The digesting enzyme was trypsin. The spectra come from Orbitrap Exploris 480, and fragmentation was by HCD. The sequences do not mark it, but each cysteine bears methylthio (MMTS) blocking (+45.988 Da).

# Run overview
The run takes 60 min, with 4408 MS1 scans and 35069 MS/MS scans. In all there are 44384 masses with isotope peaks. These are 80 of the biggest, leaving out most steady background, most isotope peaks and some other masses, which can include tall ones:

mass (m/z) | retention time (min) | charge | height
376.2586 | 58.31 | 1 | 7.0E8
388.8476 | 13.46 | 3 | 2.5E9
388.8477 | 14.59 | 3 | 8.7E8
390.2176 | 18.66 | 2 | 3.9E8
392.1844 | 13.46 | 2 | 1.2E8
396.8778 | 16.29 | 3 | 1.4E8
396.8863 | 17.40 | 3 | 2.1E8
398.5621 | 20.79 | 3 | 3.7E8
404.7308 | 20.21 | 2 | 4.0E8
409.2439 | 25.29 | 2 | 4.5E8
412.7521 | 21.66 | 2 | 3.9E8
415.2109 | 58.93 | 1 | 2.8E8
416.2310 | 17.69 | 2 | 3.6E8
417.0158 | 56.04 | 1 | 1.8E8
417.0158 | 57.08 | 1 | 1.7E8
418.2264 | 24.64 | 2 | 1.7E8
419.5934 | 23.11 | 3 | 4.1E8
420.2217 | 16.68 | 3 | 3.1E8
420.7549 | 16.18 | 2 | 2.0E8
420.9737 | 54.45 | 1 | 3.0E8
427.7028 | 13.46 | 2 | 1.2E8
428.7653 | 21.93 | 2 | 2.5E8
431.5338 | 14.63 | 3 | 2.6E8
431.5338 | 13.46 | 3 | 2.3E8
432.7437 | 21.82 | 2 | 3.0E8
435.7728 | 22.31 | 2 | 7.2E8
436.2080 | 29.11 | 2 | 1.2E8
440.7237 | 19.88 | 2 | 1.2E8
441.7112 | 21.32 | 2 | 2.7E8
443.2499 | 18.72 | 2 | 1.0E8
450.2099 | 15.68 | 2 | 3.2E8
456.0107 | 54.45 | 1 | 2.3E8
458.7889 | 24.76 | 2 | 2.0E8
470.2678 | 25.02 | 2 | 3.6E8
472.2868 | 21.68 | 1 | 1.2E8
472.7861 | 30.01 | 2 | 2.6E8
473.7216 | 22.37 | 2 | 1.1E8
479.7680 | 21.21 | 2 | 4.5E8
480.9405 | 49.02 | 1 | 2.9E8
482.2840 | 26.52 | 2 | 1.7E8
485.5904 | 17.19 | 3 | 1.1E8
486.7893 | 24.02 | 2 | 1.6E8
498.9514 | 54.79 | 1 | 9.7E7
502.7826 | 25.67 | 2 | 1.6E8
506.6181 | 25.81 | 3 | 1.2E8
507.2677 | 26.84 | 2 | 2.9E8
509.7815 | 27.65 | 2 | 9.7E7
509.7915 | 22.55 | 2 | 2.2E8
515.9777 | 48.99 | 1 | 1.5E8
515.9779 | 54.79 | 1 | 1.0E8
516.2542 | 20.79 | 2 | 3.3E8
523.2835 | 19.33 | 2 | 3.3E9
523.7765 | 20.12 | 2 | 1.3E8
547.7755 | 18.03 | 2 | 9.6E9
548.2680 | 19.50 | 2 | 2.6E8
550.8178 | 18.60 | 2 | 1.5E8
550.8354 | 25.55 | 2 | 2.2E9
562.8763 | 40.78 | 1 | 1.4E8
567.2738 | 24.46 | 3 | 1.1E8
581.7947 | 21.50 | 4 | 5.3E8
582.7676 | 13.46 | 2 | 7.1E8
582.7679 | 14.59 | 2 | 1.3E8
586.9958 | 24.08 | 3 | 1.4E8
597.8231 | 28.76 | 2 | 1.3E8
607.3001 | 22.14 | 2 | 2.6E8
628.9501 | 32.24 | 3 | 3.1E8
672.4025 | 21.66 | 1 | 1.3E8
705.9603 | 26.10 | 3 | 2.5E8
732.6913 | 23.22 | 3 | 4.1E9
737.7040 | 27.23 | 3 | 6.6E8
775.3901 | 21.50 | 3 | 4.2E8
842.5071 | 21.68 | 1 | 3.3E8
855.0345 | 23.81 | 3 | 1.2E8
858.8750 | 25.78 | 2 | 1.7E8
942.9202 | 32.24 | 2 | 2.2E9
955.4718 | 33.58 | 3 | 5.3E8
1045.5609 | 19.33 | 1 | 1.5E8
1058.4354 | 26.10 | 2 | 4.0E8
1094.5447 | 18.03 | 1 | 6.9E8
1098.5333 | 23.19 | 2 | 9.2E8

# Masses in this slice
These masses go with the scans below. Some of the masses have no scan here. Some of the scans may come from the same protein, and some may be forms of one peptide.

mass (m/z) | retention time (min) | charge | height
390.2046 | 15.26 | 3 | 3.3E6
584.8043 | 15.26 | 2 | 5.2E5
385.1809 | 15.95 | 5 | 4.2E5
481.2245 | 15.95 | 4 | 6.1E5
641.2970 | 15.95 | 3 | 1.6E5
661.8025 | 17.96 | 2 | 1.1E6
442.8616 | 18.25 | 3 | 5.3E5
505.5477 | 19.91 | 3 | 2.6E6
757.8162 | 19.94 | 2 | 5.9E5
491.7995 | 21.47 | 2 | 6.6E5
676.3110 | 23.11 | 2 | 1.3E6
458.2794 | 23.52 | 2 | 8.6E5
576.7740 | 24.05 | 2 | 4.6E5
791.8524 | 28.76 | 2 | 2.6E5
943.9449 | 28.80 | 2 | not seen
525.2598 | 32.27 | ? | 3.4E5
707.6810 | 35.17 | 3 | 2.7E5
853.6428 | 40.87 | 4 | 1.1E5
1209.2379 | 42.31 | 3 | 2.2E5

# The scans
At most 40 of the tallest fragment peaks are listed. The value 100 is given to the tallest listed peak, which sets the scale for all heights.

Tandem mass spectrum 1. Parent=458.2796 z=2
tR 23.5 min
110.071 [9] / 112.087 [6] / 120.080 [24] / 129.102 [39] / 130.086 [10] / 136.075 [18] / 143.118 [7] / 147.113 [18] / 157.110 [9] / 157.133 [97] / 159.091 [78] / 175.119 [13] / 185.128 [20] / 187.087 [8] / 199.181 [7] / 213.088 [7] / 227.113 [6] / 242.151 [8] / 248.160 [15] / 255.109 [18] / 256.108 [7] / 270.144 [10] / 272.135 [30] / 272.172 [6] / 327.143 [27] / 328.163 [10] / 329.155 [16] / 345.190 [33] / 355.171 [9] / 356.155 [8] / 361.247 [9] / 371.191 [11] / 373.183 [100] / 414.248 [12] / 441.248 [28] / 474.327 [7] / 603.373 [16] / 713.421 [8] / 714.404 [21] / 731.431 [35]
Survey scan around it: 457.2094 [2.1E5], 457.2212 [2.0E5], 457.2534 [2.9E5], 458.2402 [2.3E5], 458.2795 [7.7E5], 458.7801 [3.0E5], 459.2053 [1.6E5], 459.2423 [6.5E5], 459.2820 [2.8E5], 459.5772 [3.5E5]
Explained peaks: 157.13 (a2) | 129.10 (y1-H2O) | 731.43 (y6) | 714.40 (y6-NH3) | 185.13 (b2) | 147.11 (y1) | 603.37 (y5) | 248.16 (y2) | 414.25 (y7-NH3++) | 371.19 (int IQE) | 130.09 (y1-NH3) | 361.25 (y3) | 713.42 (y6-H2O) | 474.33 (y4)
Assignment: AIQELLTK
Assignment confidence: secure
Alternatives: none

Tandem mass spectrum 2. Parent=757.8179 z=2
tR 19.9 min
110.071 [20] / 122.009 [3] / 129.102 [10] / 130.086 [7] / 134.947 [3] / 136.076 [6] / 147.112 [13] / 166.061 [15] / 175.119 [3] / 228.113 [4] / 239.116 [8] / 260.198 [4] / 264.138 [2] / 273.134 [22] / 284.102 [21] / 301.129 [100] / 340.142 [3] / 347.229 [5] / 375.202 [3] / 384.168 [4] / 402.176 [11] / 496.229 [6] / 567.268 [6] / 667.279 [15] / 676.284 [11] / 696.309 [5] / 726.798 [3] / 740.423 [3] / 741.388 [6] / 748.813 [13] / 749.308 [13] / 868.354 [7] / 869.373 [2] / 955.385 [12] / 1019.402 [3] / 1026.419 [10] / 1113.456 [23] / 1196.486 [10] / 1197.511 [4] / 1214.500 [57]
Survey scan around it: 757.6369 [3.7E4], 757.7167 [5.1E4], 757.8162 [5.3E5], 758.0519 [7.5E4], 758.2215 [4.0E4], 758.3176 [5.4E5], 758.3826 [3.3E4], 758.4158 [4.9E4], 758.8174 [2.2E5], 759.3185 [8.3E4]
Explained peaks: 301.13 (b2) | 1214.50 (y12) | 1113.46 (y11) | 273.13 (a2) | 110.07 (immonium H) | 667.28 (y13-H2O++) | 147.11 (y1) | 749.31 (p-NH3++) | 748.81 (p-H2O++) | 955.39 (y9) | 676.28 (y13++) | 402.18 (b3) | 1196.49 (y12-H2O) | 1026.42 (y10) | 129.10 (y1-H2O) | 239.12 (int HT) | 130.09 (y1-NH3) | 868.35 (y8) | 567.27 (y5) | 496.23 (y4) | 136.08 (immonium Y) | 696.31 (y6) | 347.23 (y3) | 260.20 (y2) | 384.17 (b3-H2O) | 1019.40 (b10)
Assignment: YHTSASGDEACSLK
Assignment confidence: secure
Alternatives: none

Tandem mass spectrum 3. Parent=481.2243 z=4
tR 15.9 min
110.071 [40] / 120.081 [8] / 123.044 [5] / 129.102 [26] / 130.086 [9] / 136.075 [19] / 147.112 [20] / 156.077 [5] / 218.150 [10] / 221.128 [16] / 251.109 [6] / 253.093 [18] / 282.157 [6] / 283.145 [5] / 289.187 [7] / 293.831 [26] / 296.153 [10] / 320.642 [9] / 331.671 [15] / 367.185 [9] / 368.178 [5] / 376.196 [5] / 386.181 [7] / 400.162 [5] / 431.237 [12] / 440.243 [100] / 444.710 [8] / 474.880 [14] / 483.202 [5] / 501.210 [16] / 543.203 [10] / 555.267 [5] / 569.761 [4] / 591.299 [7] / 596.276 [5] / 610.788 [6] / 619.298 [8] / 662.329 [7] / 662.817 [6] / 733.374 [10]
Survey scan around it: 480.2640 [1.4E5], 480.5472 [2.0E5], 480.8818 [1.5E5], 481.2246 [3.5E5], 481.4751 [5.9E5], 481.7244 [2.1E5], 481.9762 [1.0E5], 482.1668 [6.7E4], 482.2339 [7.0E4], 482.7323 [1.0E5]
Explained peaks: 440.24 (y8++) | 110.07 (immonium H) | 293.83 (y8+++) | 129.10 (y1-H2O) | 147.11 (y1) | 253.09 (int HD) | 501.21 (b4) | 221.13 (a2) | 431.24 (y8-H2O++) | 543.20 (int PSQDD) | 218.15 (y2) | 130.09 (y1-NH3) | 120.08 (immonium F) | 619.30 (y11++) | 386.18 (b3) | 591.30 (int PREAH) | 289.19 (y3) | 251.11 (b4++) | 610.79 (y11-NH3++) | 662.82 (y12++) | 400.16 (int FHD) | 555.27 (y10++) | 483.20 (b4-H2O)
Assignment: TFHDPSQDDPREAHAAK
Assignment confidence: secure
Alternatives: none

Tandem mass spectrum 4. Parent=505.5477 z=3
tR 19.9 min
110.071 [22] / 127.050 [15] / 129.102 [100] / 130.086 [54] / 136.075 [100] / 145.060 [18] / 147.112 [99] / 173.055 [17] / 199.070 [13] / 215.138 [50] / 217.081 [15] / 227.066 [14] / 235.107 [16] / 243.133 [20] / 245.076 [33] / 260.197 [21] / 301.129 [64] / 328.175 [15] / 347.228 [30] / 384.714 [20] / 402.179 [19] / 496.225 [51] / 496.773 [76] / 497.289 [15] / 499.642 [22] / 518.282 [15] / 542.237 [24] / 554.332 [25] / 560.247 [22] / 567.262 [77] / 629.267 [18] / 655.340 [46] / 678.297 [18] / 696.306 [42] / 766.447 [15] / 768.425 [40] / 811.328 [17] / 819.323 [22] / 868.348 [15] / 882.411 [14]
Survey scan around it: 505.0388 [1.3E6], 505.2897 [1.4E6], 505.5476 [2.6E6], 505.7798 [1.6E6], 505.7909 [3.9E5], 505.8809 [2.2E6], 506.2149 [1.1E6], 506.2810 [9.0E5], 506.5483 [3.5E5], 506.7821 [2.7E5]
Same neutral mass as scan 2, in a different charge state and at about the same time. Shared peaks include scan 2's b3, y1, y2, y3, y4, y5, y6 and y8.
Explained peaks: 129.10 (y1-H2O) | 136.08 (immonium Y) | 147.11 (y1) | 567.26 (y5) | 301.13 (b2) | 130.09 (y1-NH3) | 496.23 (y4) | 696.31 (y6) | 245.08 (int DE) | 347.23 (y3) | 542.24 (b5-H2O) | 560.25 (b5) | 110.07 (immonium H) | 819.32 (b8) | 260.20 (y2) | 402.18 (b3) | 678.30 (y6-H2O) | 145.06 (int SG) | 629.27 (b6-H2O) | 173.06 (int GD) | 811.33 (y7) | 868.35 (y8) | 127.05 (int SG-H2O) | 217.08 (int DE-CO) | 227.07 (int DE-H2O)
Assignment: YHTSASGDEACSLK
Assignment confidence: secure
Alternatives: none

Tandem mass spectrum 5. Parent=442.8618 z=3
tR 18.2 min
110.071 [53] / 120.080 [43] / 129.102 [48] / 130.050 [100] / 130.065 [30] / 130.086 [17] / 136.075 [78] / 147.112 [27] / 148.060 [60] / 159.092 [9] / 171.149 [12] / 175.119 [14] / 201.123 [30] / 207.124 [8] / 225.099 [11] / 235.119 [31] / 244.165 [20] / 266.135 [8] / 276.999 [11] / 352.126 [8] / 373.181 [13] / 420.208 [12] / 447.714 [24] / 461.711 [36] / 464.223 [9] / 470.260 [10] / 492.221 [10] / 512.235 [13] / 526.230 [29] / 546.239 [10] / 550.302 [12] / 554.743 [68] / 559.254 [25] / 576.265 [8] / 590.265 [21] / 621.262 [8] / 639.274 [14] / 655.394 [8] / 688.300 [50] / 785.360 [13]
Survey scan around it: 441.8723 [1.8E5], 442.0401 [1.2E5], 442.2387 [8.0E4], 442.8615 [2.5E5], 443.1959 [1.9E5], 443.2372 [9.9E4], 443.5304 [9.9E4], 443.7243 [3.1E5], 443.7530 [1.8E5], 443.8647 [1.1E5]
Explained peaks: 130.05 (y1-H2O) | 554.74 (b9++) | 148.06 (y1) | 110.07 (immonium H) | 688.30 (b5) | 461.71 (b7++) | 235.12 (int PH) | 526.23 (b8++) | 559.25 (b4) | 590.27 (b10++) | 639.27 (y6) | 785.36 (b6) | 373.18 (b3) | 546.24 (b9-NH3++) | 492.22 (int PHEGA) | 159.09 (immonium W) | 207.12 (int PH-CO) | 621.26 (y6-H2O)
Assignment: TRDWEPHEGAE
Assignment confidence: secure
Alternatives: none

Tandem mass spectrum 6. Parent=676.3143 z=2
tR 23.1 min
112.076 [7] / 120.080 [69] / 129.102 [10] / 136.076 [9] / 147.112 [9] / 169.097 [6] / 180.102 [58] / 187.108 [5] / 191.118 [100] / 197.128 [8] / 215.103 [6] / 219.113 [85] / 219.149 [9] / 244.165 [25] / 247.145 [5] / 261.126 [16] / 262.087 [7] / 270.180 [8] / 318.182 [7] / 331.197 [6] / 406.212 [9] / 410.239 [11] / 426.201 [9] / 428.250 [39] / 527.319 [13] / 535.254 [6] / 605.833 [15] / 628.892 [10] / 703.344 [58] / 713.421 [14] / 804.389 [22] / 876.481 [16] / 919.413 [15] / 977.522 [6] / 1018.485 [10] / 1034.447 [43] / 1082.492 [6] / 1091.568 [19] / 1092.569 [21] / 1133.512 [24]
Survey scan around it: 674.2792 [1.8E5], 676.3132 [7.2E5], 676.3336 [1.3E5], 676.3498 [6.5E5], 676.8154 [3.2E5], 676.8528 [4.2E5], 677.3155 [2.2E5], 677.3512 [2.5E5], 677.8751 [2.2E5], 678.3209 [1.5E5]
Explained peaks: 191.12 (a2) | 219.11 (b2) | 120.08 (immonium F) | 703.34 (y6) | 1034.45 (y9) | 1133.51 (y10) | 804.39 (y7) | 261.13 (y2-NH3) | 919.41 (y8) | 129.10 (y1-H2O) | 426.20 (int PAEQ) | 147.11 (y1) | 219.15 (int FV-CO) | 406.21 (y3) | 318.18 (b3) | 215.10 (int VD) | 169.10 (int PA) | 535.25 (y4) | 247.15 (int FV) | 187.11 (int VD-CO)
Assignment: AFVDDTPAEQMK
Assignment confidence: secure
Alternatives: none
Probable co-eluting peptide: IM[Oxidation]NTYSVVPSPK/2 at m/z 676.35, with 244.17 (y2) | 331.20 (y3) | 428.25 (y4) | 527.32 (y5) | 713.42 (y7) | 876.48 (y8) | 1091.57 (y10)

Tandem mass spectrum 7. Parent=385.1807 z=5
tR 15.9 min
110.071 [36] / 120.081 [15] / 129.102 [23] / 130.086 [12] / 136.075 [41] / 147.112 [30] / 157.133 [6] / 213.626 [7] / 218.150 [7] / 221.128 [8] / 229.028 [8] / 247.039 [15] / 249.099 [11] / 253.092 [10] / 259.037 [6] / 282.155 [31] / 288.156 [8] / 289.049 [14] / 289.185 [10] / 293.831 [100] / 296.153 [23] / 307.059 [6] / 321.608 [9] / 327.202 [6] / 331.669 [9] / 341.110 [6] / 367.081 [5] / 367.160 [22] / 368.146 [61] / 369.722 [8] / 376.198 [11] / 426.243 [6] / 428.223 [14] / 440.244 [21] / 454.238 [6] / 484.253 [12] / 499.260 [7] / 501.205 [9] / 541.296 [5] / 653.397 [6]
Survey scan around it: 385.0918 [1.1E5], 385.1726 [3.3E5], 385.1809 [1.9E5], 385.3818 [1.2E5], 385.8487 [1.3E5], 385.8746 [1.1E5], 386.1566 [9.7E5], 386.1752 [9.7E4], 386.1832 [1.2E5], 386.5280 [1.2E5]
The same neutral mass as scan 3, at another charge and at about the same time. The peaks in common include scan 3's b4, y1, y2, y3, y8++ and y8+++.
Explained peaks: 293.83 (y8+++) | 110.07 (immonium H) | 147.11 (y1) | 129.10 (y1-H2O) | 440.24 (y8++) | 120.08 (immonium F) | 130.09 (y1-NH3) | 289.19 (y3) | 253.09 (int HD) | 501.21 (b4) | 221.13 (a2) | 213.63 (y4++) | 218.15 (y2) | 426.24 (y4) | 454.24 (int PREA)
Assignment: TFHDPSQDDPREAHAAK
Assignment confidence: probable
Alternatives: none

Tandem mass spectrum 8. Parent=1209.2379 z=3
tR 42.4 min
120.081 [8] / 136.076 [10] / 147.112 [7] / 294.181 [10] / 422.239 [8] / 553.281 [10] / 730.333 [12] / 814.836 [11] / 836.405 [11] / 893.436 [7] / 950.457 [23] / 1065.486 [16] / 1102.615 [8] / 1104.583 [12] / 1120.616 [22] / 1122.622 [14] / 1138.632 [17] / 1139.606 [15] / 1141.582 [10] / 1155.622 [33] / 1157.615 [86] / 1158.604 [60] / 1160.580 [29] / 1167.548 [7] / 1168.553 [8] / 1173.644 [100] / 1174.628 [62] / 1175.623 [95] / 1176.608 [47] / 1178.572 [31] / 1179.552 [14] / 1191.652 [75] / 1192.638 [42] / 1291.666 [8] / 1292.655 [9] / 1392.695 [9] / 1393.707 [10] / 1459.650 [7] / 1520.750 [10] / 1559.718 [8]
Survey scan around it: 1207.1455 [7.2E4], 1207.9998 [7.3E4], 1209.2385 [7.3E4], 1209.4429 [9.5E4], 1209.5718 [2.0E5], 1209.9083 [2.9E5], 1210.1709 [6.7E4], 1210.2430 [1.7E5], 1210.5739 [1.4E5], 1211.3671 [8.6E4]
Explained peaks: 1178.57 (y10) | 950.46 (y8) | 1065.49 (y9) | 730.33 (b12++) | 836.41 (y6) | 1393.71 (y12 iso1) | 553.28 (y4) | 136.08 (immonium Y) | 1520.75 (y14) | 294.18 (y2) | 1392.70 (y12) | 422.24 (y3) | 1168.55 (b10 iso1) | 1291.67 (y11) | 120.08 (immonium F) | 147.11 (y1) | 1459.65 (b12) | 893.44 (y7) | 1167.55 (b10)
Assignment: FTEGAFKEWAYEVAAEEFGATLLDGGPWMQFK
Assignment confidence: probable
Alternatives: none

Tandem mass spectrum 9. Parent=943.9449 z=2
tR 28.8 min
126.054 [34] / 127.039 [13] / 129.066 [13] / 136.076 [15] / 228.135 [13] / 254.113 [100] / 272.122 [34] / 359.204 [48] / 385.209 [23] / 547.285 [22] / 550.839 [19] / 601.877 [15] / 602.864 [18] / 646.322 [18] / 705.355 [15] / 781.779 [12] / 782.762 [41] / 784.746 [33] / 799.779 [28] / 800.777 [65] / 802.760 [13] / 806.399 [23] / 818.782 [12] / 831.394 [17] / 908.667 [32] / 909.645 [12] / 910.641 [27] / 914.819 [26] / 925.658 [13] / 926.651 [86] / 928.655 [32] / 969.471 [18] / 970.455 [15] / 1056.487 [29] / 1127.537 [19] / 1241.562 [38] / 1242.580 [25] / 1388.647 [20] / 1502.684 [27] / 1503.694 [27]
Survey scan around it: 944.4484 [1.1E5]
Explained peaks: 254.11 (b2-H2O) | 359.20 (y3) | 1241.56 (y12) | 272.12 (b2) | 1056.49 (y10) | 1503.69 (y14 iso1) | 1502.68 (y14) | 806.40 (y8) | 385.21 (b3) | 547.29 (y5) | 1388.65 (y13) | 1127.54 (y11) | 646.32 (b5) | 969.47 (y9) | 831.39 (b7) | 136.08 (immonium Y) | 705.36 (y7) | 228.14 (int IN)
Assignment: [Acetyl]-TQINFNASYTSASTPSR
Assignment confidence: secure
Alternatives: none

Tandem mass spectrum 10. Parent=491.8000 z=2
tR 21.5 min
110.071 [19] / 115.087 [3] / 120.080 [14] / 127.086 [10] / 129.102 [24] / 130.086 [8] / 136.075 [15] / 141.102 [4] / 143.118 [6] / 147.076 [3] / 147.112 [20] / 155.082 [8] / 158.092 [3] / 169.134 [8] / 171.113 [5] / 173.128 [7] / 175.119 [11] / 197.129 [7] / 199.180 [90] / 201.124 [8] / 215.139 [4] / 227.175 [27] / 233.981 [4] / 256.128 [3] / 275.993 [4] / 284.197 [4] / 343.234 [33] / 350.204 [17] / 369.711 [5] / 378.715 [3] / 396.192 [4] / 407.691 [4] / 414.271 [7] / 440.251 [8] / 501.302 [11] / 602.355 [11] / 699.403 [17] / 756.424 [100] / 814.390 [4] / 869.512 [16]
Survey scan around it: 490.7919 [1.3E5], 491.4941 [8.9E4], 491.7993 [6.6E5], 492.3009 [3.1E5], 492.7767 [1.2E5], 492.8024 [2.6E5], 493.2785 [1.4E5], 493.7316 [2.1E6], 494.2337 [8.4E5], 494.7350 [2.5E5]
Explained peaks: 756.42 (y8) | 199.18 (a2) | 343.23 (y3) | 227.18 (b2) | 129.10 (y1-H2O) | 147.11 (y1) | 699.40 (y7) | 350.20 (y7++) | 869.51 (y9) | 501.30 (y5) | 602.36 (y6) | 127.09 (int GP-CO) | 155.08 (int GP) | 130.09 (y1-NH3) | 169.13 (int PV-CO) | 414.27 (y4) | 197.13 (int PV) | 143.12 (int LG-CO) | 369.71 (y8-H2O++) | 171.11 (int LG) | 284.20 (b3) | 378.72 (y8++) | 256.13 (int GPT)
Assignment: LLGPTSAPVK
Assignment confidence: secure
Alternatives: none

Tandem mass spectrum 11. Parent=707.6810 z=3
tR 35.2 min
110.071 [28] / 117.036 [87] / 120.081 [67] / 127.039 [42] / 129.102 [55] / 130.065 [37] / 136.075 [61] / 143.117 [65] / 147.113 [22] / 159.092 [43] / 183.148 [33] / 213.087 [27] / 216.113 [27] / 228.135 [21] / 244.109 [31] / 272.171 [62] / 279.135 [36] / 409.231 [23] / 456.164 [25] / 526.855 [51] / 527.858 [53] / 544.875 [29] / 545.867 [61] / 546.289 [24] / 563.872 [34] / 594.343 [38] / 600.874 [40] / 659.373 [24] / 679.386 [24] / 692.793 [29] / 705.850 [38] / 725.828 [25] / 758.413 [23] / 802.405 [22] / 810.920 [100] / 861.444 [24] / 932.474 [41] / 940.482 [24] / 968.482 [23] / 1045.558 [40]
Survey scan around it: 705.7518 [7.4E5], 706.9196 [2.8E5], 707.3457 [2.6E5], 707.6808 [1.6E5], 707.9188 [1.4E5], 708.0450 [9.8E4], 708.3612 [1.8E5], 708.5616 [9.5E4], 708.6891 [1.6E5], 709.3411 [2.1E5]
Explained peaks: 136.08 (immonium Y) | 129.10 (y1-H2O) | 110.07 (immonium H) | 213.09 (b2-H2O) | 725.83 (y12++) | 147.11 (y1)
Assignment: ETIVNIINSYHNACQNLK via the M+1 peak
Assignment confidence: uncertain
Alternatives: none

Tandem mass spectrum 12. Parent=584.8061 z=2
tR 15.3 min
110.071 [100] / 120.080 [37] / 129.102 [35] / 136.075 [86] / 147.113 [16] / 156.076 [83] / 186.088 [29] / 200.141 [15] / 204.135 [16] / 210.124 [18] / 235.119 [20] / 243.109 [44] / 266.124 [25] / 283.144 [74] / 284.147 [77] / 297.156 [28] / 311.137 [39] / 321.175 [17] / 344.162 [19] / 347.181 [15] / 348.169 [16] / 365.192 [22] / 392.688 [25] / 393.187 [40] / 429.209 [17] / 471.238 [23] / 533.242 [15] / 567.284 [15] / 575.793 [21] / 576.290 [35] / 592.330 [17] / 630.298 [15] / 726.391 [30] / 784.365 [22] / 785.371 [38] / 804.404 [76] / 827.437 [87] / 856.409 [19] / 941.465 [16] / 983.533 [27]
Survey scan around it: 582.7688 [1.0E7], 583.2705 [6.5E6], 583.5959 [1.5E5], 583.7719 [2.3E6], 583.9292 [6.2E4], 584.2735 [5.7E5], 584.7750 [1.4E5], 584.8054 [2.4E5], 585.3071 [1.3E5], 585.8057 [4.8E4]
Explained peaks: 110.07 (immonium H) | 827.44 (y8) | 243.11 (b3) | 129.10 (y1-H2O) | 576.29 (p-NH3++) | 726.39 (y7) | 186.09 (b2) | 983.53 (y10) | 147.11 (y1) | 204.14 (y2)
Assignment: ANGVTSLQGHGK
Assignment confidence: secure
Alternatives: none

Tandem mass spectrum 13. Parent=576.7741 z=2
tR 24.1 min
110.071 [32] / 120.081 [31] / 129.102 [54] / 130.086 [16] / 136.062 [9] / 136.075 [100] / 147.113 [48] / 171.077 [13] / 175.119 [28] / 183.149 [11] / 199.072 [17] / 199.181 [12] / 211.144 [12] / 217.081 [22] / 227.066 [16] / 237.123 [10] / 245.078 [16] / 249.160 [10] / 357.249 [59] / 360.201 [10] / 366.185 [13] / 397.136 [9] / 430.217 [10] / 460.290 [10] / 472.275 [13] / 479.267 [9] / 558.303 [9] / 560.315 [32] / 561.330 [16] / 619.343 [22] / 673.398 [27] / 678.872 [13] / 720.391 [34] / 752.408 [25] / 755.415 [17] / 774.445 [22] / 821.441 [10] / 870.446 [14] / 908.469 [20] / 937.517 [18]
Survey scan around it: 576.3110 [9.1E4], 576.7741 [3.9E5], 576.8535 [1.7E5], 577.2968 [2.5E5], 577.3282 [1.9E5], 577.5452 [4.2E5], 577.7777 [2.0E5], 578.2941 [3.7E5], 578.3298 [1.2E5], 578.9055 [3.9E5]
Explained peaks: 357.25 (y3) | 129.10 (y1-H2O) | 147.11 (y1) | 720.39 (y6) | 120.08 (immonium F) | 217.08 (a2) | 619.34 (y5) | 908.47 (y8) | 227.07 (b2-H2O) | 130.09 (y1-NH3) | 245.08 (b2) | 472.28 (y4) | 821.44 (y7)
Assignment: EDSTTFDPIK
Assignment confidence: secure
Alternatives: none

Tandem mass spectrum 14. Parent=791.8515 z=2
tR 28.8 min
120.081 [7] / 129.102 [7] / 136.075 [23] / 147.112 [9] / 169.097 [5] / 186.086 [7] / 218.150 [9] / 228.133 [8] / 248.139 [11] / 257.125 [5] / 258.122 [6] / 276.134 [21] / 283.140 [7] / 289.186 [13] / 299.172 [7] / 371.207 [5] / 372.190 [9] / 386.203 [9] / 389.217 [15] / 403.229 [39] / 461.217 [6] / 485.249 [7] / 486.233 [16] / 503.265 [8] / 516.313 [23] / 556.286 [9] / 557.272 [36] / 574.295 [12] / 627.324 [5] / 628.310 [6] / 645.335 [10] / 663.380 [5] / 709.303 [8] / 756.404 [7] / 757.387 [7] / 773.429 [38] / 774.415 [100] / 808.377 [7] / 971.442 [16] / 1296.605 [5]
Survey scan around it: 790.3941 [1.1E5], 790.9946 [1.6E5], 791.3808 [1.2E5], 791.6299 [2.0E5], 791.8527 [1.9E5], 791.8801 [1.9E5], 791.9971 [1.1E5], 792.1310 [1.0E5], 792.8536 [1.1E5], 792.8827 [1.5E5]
Explained peaks: 136.08 (immonium Y) | 971.44 (y8) | 486.23 (y8++) | 709.30 (y6) | 808.38 (y7) | 1296.61 (y11)
Assignment: DGNPDIYVMNMASR
Assignment confidence: probable
Alternatives: none

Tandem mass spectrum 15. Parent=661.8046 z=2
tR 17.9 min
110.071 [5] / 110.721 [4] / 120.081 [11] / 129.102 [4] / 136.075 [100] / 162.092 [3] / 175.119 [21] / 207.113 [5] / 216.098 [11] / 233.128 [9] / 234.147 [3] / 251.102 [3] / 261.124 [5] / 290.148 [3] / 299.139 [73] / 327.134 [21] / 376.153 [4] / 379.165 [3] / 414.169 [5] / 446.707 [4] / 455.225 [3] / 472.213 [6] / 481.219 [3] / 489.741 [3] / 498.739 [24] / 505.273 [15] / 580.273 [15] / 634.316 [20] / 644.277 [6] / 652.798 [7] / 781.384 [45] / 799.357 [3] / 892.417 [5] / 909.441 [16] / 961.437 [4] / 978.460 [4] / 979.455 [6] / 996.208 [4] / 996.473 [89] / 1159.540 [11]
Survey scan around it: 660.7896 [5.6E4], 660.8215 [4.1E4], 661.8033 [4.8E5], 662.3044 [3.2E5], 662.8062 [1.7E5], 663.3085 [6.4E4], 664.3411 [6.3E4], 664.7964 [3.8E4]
Explained peaks: 136.08 (immonium Y) | 996.47 (y8) | 299.14 (a2) | 781.38 (y6) | 498.74 (y8++) | 327.13 (b2) | 175.12 (y1) | 634.32 (y5) | 909.44 (y7) | 580.27 (y9++) | 505.27 (y4) | 120.08 (immonium F) | 1159.54 (y9) | 216.10 (int SQ) | 652.80 (p-H2O++) | 979.46 (y8-NH3) | 414.17 (b3) | 892.42 (y7-NH3) | 978.46 (y8-H2O) | 446.71 (y7-NH3++) | 290.15 (y2) | 455.23 (y7++) | 489.74 (y8-H2O++) | 251.10 (int YS)
Assignment: YYSQFESKDR
Assignment confidence: secure
Alternatives: none

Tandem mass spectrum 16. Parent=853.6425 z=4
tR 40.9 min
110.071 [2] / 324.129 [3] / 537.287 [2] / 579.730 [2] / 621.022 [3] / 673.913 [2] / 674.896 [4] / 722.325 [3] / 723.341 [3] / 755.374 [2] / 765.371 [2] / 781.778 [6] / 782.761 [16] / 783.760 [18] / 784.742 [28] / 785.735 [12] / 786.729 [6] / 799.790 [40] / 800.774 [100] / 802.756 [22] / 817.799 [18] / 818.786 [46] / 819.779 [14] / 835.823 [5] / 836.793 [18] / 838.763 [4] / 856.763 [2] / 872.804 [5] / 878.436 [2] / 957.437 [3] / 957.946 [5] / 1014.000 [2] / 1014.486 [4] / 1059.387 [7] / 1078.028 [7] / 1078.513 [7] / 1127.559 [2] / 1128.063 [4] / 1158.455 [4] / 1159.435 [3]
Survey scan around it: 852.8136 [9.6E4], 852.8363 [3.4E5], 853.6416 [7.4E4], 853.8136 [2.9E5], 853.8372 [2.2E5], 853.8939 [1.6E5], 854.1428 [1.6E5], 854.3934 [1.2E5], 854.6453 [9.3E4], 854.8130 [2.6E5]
Explained peaks: 1078.03 (y19++) | 1059.39 (b10) | 957.95 (y16++ iso1) | 1128.06 (y20++ iso1) | 1158.46 (b11) | 722.33 (b7) | 957.44 (y16++) | 723.34 (y12++) | 324.13 (b3) | 537.29 (y4) | 110.07 (immonium H) | 1127.56 (y20++) | 765.37 (y6) | 1014.00 (y17++) | 579.73 (b11++)
Assignment: DAHPMAVMCGVVGALSAFYHDSLDINNPQHR
Assignment confidence: probable
Alternatives: none

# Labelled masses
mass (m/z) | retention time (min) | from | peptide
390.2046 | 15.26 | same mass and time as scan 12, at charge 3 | ANGVTSLQGHGK
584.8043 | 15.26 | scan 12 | ANGVTSLQGHGK
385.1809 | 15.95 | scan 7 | TFHDPSQDDPREAHAAK
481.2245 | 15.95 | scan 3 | TFHDPSQDDPREAHAAK
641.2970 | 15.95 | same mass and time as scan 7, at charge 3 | TFHDPSQDDPREAHAAK
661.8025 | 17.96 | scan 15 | YYSQFESKDR
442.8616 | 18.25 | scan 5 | TRDWEPHEGAE
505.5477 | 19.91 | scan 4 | YHTSASGDEACSLK
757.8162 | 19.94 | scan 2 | YHTSASGDEACSLK
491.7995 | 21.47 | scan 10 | LLGPTSAPVK
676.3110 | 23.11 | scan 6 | AFVDDTPAEQMK
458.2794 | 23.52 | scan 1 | AIQELLTK
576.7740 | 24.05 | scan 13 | EDSTTFDPIK
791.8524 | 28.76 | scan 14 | DGNPDIYVMNMASR
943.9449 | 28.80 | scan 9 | [Acetyl]-TQINFNASYTSASTPSR
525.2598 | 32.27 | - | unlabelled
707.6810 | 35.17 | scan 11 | ETIVNIINSYHNACQNLK via the M+1 peak (uncertain)
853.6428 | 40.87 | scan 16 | DAHPMAVMCGVVGALSAFYHDSLDINNPQHR
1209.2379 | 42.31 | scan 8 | FTEGAFKEWAYEVAAEEFGATLLDGGPWMQFK